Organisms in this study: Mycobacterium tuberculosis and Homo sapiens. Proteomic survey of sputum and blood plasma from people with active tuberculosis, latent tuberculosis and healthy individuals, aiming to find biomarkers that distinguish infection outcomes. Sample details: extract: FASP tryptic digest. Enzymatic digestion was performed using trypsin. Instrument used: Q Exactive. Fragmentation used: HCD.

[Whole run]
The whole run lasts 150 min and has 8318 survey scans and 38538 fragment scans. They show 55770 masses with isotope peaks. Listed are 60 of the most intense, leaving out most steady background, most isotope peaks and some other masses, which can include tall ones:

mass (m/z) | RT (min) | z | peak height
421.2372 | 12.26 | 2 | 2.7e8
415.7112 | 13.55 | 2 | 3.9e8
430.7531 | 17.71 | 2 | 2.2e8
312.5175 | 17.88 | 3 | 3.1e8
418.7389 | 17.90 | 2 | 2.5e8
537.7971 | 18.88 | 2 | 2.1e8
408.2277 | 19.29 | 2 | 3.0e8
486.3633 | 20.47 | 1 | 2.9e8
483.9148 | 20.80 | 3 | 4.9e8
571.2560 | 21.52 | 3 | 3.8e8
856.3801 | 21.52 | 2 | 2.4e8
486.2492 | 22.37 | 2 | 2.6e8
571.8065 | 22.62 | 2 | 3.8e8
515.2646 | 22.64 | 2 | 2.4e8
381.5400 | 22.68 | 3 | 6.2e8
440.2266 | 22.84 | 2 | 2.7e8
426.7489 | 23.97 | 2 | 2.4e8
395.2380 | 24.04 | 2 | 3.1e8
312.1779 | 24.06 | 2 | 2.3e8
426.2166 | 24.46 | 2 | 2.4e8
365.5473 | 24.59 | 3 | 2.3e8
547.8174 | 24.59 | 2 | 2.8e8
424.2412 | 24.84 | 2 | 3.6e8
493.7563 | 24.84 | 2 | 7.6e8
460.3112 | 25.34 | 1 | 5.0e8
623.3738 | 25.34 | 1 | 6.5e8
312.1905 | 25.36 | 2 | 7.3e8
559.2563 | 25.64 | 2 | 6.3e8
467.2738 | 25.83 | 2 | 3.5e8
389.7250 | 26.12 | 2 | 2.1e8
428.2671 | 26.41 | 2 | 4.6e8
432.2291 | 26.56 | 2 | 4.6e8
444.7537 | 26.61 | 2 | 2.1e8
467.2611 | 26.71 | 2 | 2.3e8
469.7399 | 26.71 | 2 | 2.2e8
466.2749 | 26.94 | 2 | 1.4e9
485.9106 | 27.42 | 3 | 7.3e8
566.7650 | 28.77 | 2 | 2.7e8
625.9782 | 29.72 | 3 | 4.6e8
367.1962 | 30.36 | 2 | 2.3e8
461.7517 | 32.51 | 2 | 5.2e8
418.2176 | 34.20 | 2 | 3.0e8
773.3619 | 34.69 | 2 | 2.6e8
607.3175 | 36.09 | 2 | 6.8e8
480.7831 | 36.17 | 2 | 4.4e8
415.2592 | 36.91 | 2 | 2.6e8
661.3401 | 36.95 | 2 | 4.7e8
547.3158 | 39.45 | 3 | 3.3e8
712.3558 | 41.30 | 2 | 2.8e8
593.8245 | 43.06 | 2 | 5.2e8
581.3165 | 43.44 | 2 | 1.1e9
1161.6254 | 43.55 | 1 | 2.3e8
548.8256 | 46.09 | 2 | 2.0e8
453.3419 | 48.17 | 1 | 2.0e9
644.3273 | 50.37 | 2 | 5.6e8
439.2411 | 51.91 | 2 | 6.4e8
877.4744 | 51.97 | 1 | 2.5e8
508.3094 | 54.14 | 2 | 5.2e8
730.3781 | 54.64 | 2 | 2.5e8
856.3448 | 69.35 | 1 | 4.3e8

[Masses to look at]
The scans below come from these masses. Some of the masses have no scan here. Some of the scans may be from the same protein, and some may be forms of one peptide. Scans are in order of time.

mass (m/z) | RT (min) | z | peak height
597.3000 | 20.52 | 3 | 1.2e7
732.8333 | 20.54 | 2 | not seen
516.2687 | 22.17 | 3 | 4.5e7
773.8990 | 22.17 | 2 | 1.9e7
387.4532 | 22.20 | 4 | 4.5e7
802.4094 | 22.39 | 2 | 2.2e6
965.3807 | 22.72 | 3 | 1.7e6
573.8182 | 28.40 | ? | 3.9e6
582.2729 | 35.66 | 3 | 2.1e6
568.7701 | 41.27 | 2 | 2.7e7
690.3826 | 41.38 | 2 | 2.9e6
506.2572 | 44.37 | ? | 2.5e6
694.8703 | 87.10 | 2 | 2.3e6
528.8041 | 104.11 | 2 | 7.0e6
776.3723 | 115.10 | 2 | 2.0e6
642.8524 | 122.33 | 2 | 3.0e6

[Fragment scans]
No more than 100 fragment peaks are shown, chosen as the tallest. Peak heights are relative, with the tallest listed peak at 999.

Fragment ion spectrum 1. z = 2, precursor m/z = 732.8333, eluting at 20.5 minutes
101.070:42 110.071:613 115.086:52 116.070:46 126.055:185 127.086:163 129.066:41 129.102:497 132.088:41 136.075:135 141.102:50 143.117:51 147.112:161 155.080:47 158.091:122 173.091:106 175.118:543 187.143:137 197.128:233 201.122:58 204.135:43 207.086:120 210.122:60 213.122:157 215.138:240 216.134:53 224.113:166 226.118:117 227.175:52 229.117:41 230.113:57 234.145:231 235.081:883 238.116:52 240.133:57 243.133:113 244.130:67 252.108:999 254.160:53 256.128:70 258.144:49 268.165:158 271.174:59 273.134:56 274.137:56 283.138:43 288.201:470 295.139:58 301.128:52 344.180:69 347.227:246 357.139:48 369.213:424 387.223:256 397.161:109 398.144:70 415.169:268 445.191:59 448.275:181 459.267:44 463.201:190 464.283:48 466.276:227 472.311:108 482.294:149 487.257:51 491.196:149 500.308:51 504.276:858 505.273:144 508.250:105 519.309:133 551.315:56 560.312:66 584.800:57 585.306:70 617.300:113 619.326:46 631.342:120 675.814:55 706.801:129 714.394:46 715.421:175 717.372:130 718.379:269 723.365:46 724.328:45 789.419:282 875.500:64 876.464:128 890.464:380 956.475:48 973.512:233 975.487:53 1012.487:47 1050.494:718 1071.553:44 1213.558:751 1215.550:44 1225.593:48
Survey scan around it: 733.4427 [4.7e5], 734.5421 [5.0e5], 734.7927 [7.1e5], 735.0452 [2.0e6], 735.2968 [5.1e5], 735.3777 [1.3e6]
First choice: NHYC(+57.02)TASATAAAAR (very strong)
Fragment assignments: 110.071 is immonium H, 136.075 is immonium Y, 155.080 is int(TA-H2O), 158.091 is y1-NH3, 173.091 is int(TA), 175.118 is y1, 224.113 is a2, 230.113 is int(ASA), 235.081 is b2-NH3, 252.108 is b2, 273.134 is int(HY-CO), 301.128 is int(HY), 397.161 is b3-H2O, 398.144 is b3-NH3, 415.169 is b3, 459.267 is y5, 560.312 is y6, 675.814 is y13^2+, 718.379 is y8, 789.419 is y9, 890.464 is y10, 1050.494 is y11, 1213.558 is y12

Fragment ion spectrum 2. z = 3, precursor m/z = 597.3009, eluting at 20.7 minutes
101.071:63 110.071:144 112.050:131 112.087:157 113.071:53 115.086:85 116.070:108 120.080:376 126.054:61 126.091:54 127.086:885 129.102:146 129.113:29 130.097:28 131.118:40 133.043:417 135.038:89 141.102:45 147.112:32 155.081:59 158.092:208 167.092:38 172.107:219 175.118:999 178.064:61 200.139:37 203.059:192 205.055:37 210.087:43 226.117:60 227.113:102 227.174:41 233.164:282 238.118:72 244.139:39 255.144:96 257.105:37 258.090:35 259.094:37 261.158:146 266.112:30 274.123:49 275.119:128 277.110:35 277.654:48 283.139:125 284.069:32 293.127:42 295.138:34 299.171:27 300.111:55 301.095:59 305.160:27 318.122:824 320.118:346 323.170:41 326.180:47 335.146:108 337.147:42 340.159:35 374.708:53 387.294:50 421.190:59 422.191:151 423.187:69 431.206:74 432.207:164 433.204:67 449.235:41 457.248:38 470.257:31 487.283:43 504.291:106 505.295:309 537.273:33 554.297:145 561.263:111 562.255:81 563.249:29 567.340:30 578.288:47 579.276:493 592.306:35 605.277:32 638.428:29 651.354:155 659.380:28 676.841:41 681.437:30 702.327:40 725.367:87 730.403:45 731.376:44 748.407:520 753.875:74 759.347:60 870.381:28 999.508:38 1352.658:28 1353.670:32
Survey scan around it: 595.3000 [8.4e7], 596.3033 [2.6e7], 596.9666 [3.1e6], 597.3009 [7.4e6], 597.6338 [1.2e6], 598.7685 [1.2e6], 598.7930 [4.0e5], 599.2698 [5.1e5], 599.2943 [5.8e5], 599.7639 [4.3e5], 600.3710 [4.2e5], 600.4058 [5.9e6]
First choice: no reliable match

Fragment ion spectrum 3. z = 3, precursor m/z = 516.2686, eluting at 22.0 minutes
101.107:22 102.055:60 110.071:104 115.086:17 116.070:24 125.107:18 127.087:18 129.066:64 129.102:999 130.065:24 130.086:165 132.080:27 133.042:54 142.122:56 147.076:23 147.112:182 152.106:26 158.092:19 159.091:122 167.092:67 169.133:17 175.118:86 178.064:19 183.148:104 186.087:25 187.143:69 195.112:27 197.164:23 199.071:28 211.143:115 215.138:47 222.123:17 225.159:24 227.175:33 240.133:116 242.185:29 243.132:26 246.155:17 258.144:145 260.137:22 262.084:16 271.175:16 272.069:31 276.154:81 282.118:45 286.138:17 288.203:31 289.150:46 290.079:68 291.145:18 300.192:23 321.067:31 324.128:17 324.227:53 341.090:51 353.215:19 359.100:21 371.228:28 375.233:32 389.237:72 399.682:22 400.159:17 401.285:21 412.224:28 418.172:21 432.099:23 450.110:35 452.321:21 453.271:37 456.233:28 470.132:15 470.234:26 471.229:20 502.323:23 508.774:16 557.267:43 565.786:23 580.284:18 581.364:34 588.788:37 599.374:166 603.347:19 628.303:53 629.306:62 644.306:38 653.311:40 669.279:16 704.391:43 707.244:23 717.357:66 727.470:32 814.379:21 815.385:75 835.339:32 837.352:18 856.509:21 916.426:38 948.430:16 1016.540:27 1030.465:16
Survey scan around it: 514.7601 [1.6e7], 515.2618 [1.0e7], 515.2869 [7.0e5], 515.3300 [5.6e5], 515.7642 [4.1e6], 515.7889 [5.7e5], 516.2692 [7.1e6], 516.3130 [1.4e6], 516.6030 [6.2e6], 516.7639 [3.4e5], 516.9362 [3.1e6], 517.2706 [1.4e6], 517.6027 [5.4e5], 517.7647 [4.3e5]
First choice: LKEC(+57.02)C(+57.02)EKPLLEK (very strong)
Fragment assignments: 101.107 is immonium K, 102.055 is immonium E, 129.102 is y1-H2O, 130.086 is y1-NH3, 133.042 is immonium C(cam), 147.112 is y1, 225.159 is b2-NH3, 242.185 is b2, 258.144 is y2-H2O, 276.154 is y2, 300.192 is y5^2+, 324.227 is int(PLL), 353.215 is b3-H2O, 371.228 is b3, 389.237 is y3, 418.172 is int(KEC(+57.02)), 432.099 is int(EC(+57.02)C(+57.02)-H2O), 450.110 is int(EC(+57.02)C(+57.02)), 452.321 is int(KPLL), 453.271 is int(PLLE), 502.323 is y4, 508.774 is y8^2+, 581.364 is y5-H2O, 588.788 is y9^2+, 599.374 is y5, 644.306 is y10-H2O^2+, 653.311 is y10^2+, 717.357 is y11^2+, 727.470 is y6, 856.509 is y7, 948.430 is b7, 1016.540 is y8

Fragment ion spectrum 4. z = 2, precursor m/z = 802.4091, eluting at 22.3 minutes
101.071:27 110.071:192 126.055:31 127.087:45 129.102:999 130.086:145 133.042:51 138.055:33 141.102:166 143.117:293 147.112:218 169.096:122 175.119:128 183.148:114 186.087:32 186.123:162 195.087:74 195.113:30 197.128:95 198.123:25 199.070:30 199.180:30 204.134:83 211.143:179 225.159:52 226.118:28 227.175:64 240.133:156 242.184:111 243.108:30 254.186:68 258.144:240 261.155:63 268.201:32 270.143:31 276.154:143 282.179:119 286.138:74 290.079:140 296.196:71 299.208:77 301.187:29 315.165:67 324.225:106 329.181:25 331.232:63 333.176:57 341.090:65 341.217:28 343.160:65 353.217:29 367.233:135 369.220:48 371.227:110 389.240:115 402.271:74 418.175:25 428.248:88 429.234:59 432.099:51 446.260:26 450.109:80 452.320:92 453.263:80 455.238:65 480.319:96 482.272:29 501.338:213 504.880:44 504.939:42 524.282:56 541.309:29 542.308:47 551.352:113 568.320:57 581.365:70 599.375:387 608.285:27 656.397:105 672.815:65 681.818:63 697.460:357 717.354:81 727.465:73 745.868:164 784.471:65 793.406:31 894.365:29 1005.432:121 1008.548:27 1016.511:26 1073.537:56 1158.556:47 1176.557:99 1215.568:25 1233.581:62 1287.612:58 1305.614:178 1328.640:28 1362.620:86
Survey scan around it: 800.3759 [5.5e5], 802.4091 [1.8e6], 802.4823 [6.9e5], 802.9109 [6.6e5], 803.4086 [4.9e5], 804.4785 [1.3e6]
First choice: (+57.02)-LKEC(+57.02)C(+57.02)EKPLLEK (very weak); or LK(+57.02)EC(+57.02)C(+57.02)EKPLLEK (very weak); or LKE(+57.02)C(+57.02)C(+57.02)EKPLLEK (very weak); or LKEC(+57.02)C(+57.02)E(+57.02)KPLLEK (very weak)
These differ only in where the modification sits.
Fragment assignments for the leading candidate: 129.102 is y1-H2O, 130.086 is y1-NH3, 133.042 is immonium C(cam), 143.117 is a1, 147.112 is y1, 258.144 is y2-H2O, 276.154 is y2, 282.179 is b2-NH3, 299.208 is b2, 324.225 is int(PLL), 371.227 is y3-H2O, 389.240 is y3, 418.175 is int(KEC(+57.02)), 428.248 is b3, 432.099 is int(EC(+57.02)C(+57.02)-H2O), 450.109 is int(EC(+57.02)C(+57.02)), 452.320 is int(KPLL), 581.365 is y5-H2O, 599.375 is y5, 608.285 is b9^2+, 717.354 is y11^2+, 727.465 is y6, 793.406 is p-H2O^2+, 1005.432 is b7, 1158.556 is y9-H2O, 1176.557 is y9, 1215.568 is b9, 1287.612 is y10-H2O, 1305.614 is y10, 1328.640 is b10

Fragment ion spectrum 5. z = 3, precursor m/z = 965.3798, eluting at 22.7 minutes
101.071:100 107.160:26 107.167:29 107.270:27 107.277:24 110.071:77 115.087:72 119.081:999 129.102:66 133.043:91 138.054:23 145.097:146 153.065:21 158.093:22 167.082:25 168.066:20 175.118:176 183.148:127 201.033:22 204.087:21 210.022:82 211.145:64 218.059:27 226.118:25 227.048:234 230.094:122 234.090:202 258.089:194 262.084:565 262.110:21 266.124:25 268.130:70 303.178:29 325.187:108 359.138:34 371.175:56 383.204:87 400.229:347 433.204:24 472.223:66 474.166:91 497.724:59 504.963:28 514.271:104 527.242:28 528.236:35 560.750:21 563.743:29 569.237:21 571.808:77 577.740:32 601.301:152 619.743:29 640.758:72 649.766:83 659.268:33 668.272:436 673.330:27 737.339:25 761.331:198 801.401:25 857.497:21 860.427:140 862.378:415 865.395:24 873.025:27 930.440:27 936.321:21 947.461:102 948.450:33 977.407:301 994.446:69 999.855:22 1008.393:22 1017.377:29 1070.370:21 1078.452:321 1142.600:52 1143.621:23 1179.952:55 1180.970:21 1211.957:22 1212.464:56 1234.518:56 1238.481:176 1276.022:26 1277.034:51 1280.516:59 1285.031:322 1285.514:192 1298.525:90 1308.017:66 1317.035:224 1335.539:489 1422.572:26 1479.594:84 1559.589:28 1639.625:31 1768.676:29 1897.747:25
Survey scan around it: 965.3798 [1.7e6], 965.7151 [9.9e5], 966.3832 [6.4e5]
First choice: TC(+57.02)PLNM(+15.99)QHQEC(+57.02)GSPC(+57.02)TDTC(+57.02)SNPQR (very strong)
Fragment assignments: 101.071 is immonium Q, 110.071 is immonium H, 133.043 is immonium C(cam), 158.093 is y1-NH3, 175.118 is y1, 183.148 is int(PL-CO), 211.145 is int(PL), 218.059 is int(C(+57.02)G), 226.118 is int(PQ), 230.094 is int(C(+57.02)P-CO), 234.090 is a2, 258.089 is int(C(+57.02)P), 262.084 is b2, 266.124 is int(QH), 303.178 is y2, 325.187 is int(PLN), 359.138 is b3, 371.175 is int(C(+57.02)PL), 383.204 is y3-NH3, 400.229 is y3, 472.223 is b4, 474.166 is int(PC(+57.02)TD), 514.271 is y4, 563.743 is b9^2+, 569.237 is b5-NH3, 601.301 is y5, 619.743 is y10^2+, 659.268 is y11-H2O^2+, 668.272 is y11^2+, 737.339 is int(PLNM(+15.99)QH), 761.331 is y6, 862.378 is y7, 977.407 is y8, 1008.393 is y17-H2O^2+, 1017.377 is y17^2+, 1078.452 is y9, 1211.957 is y20^2+, 1212.464 is y20^2+ 13C, 1238.481 is y10, 1285.031 is y22-CH4SO^2+, 1308.017 is y22-H2O^2+, 1317.035 is y22^2+, 1335.539 is y11, 1422.572 is y12, 1479.594 is y13, 1559.589 is b13, 1639.625 is y14, 1768.676 is y15

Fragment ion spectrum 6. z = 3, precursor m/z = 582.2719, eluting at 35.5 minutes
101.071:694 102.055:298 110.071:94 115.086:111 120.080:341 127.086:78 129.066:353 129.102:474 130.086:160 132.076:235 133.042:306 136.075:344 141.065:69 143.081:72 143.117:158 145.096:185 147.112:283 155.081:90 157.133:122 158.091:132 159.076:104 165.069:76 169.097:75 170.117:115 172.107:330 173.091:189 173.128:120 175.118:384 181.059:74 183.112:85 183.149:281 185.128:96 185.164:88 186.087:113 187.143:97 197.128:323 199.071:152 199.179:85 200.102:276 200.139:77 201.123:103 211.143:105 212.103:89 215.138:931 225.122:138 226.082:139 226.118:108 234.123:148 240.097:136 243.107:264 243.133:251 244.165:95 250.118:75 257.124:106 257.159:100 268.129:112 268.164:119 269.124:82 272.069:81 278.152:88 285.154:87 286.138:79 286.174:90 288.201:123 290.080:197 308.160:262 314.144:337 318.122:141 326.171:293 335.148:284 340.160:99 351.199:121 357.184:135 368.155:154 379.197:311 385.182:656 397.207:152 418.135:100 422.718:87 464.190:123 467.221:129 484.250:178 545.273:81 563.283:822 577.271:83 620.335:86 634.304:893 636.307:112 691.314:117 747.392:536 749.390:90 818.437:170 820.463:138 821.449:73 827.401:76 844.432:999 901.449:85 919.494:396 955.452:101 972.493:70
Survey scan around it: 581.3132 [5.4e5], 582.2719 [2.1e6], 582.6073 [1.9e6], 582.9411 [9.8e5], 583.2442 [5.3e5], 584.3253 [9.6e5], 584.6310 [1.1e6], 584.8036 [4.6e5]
First choice: (+57.02)-AAGGAVC(+57.02)EQPLGLEC(+57.02)R (strong)
Fragment assignments: 101.071 is a1, 102.055 is immonium E, 129.066 is b1, 133.042 is immonium C(cam), 158.091 is y1-NH3, 172.107 is a2, 175.118 is y1, 186.087 is int(AGG), 200.102 is b2, 257.124 is b3, 268.164 is int(PLG), 285.154 is int(GGAV), 314.144 is b4, 318.122 is y2-NH3, 335.148 is y2, 357.184 is a5, 385.182 is b5, 418.135 is int(C(+57.02)EQ), 422.718 is y7^2+, 464.190 is y3, 484.250 is b6, 577.271 is y4, 827.401 is y7-NH3, 844.432 is y7, 972.493 is y8

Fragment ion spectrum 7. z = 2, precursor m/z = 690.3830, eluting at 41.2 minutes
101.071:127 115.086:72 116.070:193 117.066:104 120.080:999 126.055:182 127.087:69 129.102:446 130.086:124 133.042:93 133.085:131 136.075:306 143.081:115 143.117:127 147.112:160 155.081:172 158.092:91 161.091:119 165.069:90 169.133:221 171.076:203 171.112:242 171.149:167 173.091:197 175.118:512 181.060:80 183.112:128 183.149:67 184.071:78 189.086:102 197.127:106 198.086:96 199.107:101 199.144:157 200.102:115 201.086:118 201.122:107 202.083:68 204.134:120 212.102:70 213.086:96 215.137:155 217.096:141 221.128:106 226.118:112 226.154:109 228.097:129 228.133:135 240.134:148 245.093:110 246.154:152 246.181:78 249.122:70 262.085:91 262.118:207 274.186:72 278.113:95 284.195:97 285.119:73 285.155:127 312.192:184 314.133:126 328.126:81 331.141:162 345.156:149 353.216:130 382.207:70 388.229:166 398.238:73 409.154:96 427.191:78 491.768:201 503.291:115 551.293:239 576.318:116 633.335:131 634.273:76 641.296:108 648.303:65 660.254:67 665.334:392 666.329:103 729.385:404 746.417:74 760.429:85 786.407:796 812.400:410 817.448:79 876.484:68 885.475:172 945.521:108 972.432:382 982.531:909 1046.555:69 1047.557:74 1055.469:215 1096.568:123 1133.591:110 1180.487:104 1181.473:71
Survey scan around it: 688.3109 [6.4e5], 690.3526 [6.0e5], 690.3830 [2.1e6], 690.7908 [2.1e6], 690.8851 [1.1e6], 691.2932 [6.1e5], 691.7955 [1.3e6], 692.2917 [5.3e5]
First choice: IGLNPVGPESQIR (very strong)
Fragment assignments: 101.071 is immonium Q, 143.117 is a2, 158.092 is y1-NH3, 171.112 is b2, 175.118 is y1, 284.195 is b3, 285.155 is int(GLN), 314.133 is int(PES), 382.207 is int(GLNP), 398.238 is b4, 491.768 is y9^2+, 503.291 is y4, 729.385 is y6, 786.407 is y7, 885.475 is y8, 982.531 is y9, 1096.568 is y10

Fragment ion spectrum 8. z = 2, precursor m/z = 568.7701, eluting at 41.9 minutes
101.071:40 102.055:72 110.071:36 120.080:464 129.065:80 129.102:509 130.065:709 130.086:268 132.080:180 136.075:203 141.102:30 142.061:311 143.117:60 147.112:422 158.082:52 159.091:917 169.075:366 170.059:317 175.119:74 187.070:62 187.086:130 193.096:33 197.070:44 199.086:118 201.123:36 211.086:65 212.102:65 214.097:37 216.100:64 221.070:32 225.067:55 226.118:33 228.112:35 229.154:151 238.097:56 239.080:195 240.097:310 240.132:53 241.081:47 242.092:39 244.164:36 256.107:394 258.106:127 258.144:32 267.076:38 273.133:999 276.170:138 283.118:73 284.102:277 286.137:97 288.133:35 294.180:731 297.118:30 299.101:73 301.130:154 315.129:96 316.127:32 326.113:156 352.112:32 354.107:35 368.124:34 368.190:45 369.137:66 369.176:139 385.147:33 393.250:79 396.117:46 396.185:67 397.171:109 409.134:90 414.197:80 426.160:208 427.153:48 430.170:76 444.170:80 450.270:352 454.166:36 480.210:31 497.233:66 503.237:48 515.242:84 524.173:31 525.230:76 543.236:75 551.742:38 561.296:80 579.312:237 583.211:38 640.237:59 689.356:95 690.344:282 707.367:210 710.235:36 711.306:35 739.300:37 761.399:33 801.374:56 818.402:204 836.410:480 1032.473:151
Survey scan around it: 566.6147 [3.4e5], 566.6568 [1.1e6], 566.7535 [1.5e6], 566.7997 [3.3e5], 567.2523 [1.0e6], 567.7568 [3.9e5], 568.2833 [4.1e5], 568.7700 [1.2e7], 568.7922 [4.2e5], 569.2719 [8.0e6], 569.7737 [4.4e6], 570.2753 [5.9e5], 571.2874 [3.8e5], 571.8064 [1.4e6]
First choice: NWEQEGVFK (very strong)
Fragment assignments: 101.071 is immonium Q, 102.055 is immonium E, 120.080 is immonium F, 129.102 is y1-H2O, 130.086 is y1-NH3, 147.112 is y1, 159.091 is immonium W, 187.070 is int(EG), 240.097 is int(EQ-H2O), 258.106 is int(EQ), 273.133 is a2, 276.170 is y2-H2O, 283.118 is b2-H2O, 284.102 is b2-NH3, 286.137 is int(EGV), 288.133 is int(WE-CO), 294.180 is y2, 297.118 is int(QEG-H2O), 301.130 is b2, 315.129 is int(QEG), 316.127 is int(WE), 393.250 is y3, 414.197 is int(QEGV), 430.170 is b3, 444.170 is int(EQEG), 450.270 is y4, 503.237 is y8-NH3^2+, 561.296 is y5-H2O, 579.312 is y5, 689.356 is y6-H2O, 690.344 is y6-NH3, 707.367 is y6, 818.402 is y7-H2O, 836.410 is y7

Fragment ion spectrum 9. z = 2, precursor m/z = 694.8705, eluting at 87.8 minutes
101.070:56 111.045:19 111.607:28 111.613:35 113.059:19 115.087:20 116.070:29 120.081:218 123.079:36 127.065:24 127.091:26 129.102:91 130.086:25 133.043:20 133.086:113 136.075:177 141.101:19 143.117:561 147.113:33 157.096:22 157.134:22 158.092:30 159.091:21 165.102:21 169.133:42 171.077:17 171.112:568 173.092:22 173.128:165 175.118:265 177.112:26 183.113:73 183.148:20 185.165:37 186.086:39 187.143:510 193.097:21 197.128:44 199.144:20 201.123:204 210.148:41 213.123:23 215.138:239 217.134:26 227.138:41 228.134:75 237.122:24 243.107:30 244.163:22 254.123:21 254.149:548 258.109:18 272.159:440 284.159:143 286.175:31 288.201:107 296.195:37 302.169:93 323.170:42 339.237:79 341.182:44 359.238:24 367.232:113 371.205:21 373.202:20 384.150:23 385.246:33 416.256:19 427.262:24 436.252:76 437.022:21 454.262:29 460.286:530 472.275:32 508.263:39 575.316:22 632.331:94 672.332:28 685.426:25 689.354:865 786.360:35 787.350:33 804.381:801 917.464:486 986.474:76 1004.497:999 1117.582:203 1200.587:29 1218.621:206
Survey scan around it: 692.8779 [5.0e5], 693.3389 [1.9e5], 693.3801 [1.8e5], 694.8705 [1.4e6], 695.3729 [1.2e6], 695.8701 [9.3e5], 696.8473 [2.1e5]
First choice: AVTLSLDGGDTAIR (very strong)
Fragment assignments: 143.117 is a2, 158.092 is y1-NH3, 171.112 is b2, 173.092 is int(TA), 173.128 is int(VT-CO), 175.118 is y1, 183.113 is int(VT-H2O), 187.143 is int(TL-CO), 197.128 is int(TL-H2O), 201.123 is int(VT), 215.138 is int(TL), 244.163 is a3, 254.149 is b3-H2O, 272.159 is b3, 284.159 is int(TLS-H2O), 286.175 is int(TAI), 288.201 is y2, 302.169 is int(TLS), 359.238 is y3, 367.232 is b4-H2O, 385.246 is b4, 454.262 is b5-H2O, 460.286 is y4, 472.275 is b5, 575.316 is y5, 632.331 is y6, 672.332 is y7-NH3, 689.354 is y7, 787.350 is y8-NH3, 804.381 is y8, 917.464 is y9, 1004.497 is y10, 1117.582 is y11, 1218.621 is y12

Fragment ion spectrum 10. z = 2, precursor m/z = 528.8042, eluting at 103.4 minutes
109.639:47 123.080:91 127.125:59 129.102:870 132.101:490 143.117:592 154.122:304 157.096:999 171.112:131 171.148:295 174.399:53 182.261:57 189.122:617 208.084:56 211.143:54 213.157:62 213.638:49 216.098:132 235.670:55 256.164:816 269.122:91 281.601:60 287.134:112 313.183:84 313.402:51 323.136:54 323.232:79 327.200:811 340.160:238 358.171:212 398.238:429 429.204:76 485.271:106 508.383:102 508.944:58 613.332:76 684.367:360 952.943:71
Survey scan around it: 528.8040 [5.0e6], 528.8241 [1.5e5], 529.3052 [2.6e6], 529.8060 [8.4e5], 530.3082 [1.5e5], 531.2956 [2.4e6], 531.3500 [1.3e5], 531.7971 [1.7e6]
First choice: (+43.01)-LVAASQAALGL (strong)
Fragment assignments: 129.102 is a1, 132.101 is y1, 157.096 is b1, 171.112 is y2-H2O, 189.122 is y2, 216.098 is int(SQ), 256.164 is b2, 269.122 is int(ASQ-H2O), 287.134 is int(ASQ), 313.183 is int(AALG), 327.200 is b3, 358.171 is int(AASQ), 398.238 is b4, 485.271 is b5, 613.332 is b6, 684.367 is b7

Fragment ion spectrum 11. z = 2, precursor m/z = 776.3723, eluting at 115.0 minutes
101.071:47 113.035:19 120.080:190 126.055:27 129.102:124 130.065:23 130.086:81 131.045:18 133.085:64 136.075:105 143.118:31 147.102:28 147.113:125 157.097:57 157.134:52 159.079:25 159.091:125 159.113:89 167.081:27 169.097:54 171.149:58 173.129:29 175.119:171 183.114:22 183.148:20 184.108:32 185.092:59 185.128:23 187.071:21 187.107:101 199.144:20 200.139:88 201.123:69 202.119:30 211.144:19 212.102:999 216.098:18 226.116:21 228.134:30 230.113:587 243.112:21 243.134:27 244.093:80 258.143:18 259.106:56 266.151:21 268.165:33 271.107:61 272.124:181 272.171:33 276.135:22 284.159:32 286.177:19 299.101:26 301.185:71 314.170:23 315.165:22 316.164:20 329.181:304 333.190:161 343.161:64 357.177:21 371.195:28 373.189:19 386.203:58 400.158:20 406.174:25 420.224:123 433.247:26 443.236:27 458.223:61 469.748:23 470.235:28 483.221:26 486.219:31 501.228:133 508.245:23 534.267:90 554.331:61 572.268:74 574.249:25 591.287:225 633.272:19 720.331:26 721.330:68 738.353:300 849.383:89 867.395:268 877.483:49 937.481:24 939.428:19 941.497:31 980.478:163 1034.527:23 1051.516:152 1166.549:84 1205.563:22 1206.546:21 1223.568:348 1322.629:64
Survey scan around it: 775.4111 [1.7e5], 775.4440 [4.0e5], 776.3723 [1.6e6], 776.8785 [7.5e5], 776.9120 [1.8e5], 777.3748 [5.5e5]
First choice: (+43.01)-SVVGDALEFGNSWK (strong)
Fragment assignments: 120.080 is immonium F, 129.102 is y1-H2O, 130.086 is y1-NH3, 131.045 is b1, 147.113 is y1, 157.097 is int(VG), 157.134 is int(AL-CO), 159.091 is immonium W, 171.149 is int(VV-CO), 185.128 is int(AL), 187.071 is int(DA), 199.144 is int(VV), 202.119 is a2, 212.102 is b2-H2O, 230.113 is b2, 243.134 is int(LE), 244.093 is int(GDA), 272.124 is int(VGD), 301.185 is a3, 314.170 is int(ALE), 316.164 is y2-NH3, 329.181 is b3, 333.190 is y2, 343.161 is int(VGDA), 357.177 is int(GDAL), 371.195 is int(VVGD), 386.203 is b4, 406.174 is int(FGNS), 420.224 is y3, 483.221 is b5-H2O, 501.228 is b5, 534.267 is y4, 572.268 is b6, 591.287 is y5, 721.330 is y6-NH3, 738.353 is y6, 849.383 is y7-H2O, 867.395 is y7, 980.478 is y8, 1051.516 is y9, 1166.549 is y10, 1205.563 is y11-H2O, 1206.546 is y11-NH3, 1223.568 is y11, 1322.629 is y12

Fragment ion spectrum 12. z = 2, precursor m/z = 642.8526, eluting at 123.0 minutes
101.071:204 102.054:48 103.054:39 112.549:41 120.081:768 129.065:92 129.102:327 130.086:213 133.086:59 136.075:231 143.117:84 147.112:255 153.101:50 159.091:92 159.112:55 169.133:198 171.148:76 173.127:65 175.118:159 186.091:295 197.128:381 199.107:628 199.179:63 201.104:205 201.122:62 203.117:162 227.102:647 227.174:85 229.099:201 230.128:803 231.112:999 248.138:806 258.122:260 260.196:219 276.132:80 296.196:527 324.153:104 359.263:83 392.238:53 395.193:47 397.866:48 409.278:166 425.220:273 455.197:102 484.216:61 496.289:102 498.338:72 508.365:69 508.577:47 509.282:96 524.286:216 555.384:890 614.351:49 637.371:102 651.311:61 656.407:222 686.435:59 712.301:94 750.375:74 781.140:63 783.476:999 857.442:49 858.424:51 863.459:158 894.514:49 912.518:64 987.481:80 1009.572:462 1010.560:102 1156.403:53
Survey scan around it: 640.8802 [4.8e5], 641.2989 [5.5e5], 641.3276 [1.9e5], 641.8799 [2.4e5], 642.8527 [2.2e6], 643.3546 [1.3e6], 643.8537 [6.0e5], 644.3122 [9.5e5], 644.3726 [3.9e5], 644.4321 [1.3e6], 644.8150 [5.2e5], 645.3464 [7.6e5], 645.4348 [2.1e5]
First choice: QFPEPMPVVLK (very strong)
Fragment assignments: 101.071 is a1, 102.054 is immonium E, 120.081 is immonium F, 129.102 is y1-H2O, 130.086 is y1-NH3, 147.112 is y1, 248.138 is a2, 258.122 is b2-H2O, 260.196 is y2, 276.132 is b2, 296.196 is int(PVV), 324.153 is int(PEP), 359.263 is y3, 392.238 is y7^2+, 409.278 is int(PVVL), 425.220 is int(PMPV), 455.197 is int(PEPM), 484.216 is b4-H2O, 524.286 is int(PMPVV), 555.384 is y5, 637.371 is int(PMPVVL), 651.311 is int(PEPMPV), 783.476 is y7, 894.514 is y8-H2O, 912.518 is y8, 1009.572 is y9

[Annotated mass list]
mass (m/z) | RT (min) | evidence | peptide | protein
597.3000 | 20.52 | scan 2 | unknown | -
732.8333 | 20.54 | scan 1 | NHYC(+57.02)TASATAAAAR | MUC5B
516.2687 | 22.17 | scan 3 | LKEC(+57.02)C(+57.02)EKPLLEK | ALB
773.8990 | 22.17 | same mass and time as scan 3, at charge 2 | LKEC(+57.02)C(+57.02)EKPLLEK | ALB
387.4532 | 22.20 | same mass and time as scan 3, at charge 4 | LKEC(+57.02)C(+57.02)EKPLLEK | ALB
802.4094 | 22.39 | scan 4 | (+57.02)-LKEC(+57.02)C(+57.02)EKPLLEK (only a guess) | ALB, if the peptide is right
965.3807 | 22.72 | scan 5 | TC(+57.02)PLNM(+15.99)QHQEC(+57.02)GSPC(+57.02)TDTC(+57.02)SNPQR | MUC5B
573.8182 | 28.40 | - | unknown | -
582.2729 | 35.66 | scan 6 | (+57.02)-AAGGAVC(+57.02)EQPLGLEC(+57.02)R | MUC5B
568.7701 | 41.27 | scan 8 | NWEQEGVFK | MUC5B
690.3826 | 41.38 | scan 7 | IGLNPVGPESQIR | BPIFB2
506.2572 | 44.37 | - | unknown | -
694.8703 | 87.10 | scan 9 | AVTLSLDGGDTAIR | MUC5B
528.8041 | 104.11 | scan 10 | (+43.01)-LVAASQAALGL | ALB
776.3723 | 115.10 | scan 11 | (+43.01)-SVVGDALEFGNSWK | MUC5B
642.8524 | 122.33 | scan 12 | QFPEPMPVVLK | BPIFB2

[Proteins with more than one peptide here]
- Scans 1, 5, 6, 8, 9 and 11: 6 peptides of Mucin-5B (MUC5B, Q9HC84). These scans cover residues 328-351, 480-493, 1043-1056, 1578-1586, 2346-2361 and 5118-5131 of its 5762 residues.
- Scans 3 and 10: 2 peptides of Albumin (ALB, P02768). These scans cover residues 299-310 and 599-609 of its 609 residues. Scan 4 may belong here too.
- Scans 7 and 12: 2 peptides of BPI fold-containing family B member 2 (BPIFB2, Q8N4F0). These scans cover residues 192-204 and 307-317 of its 458 residues.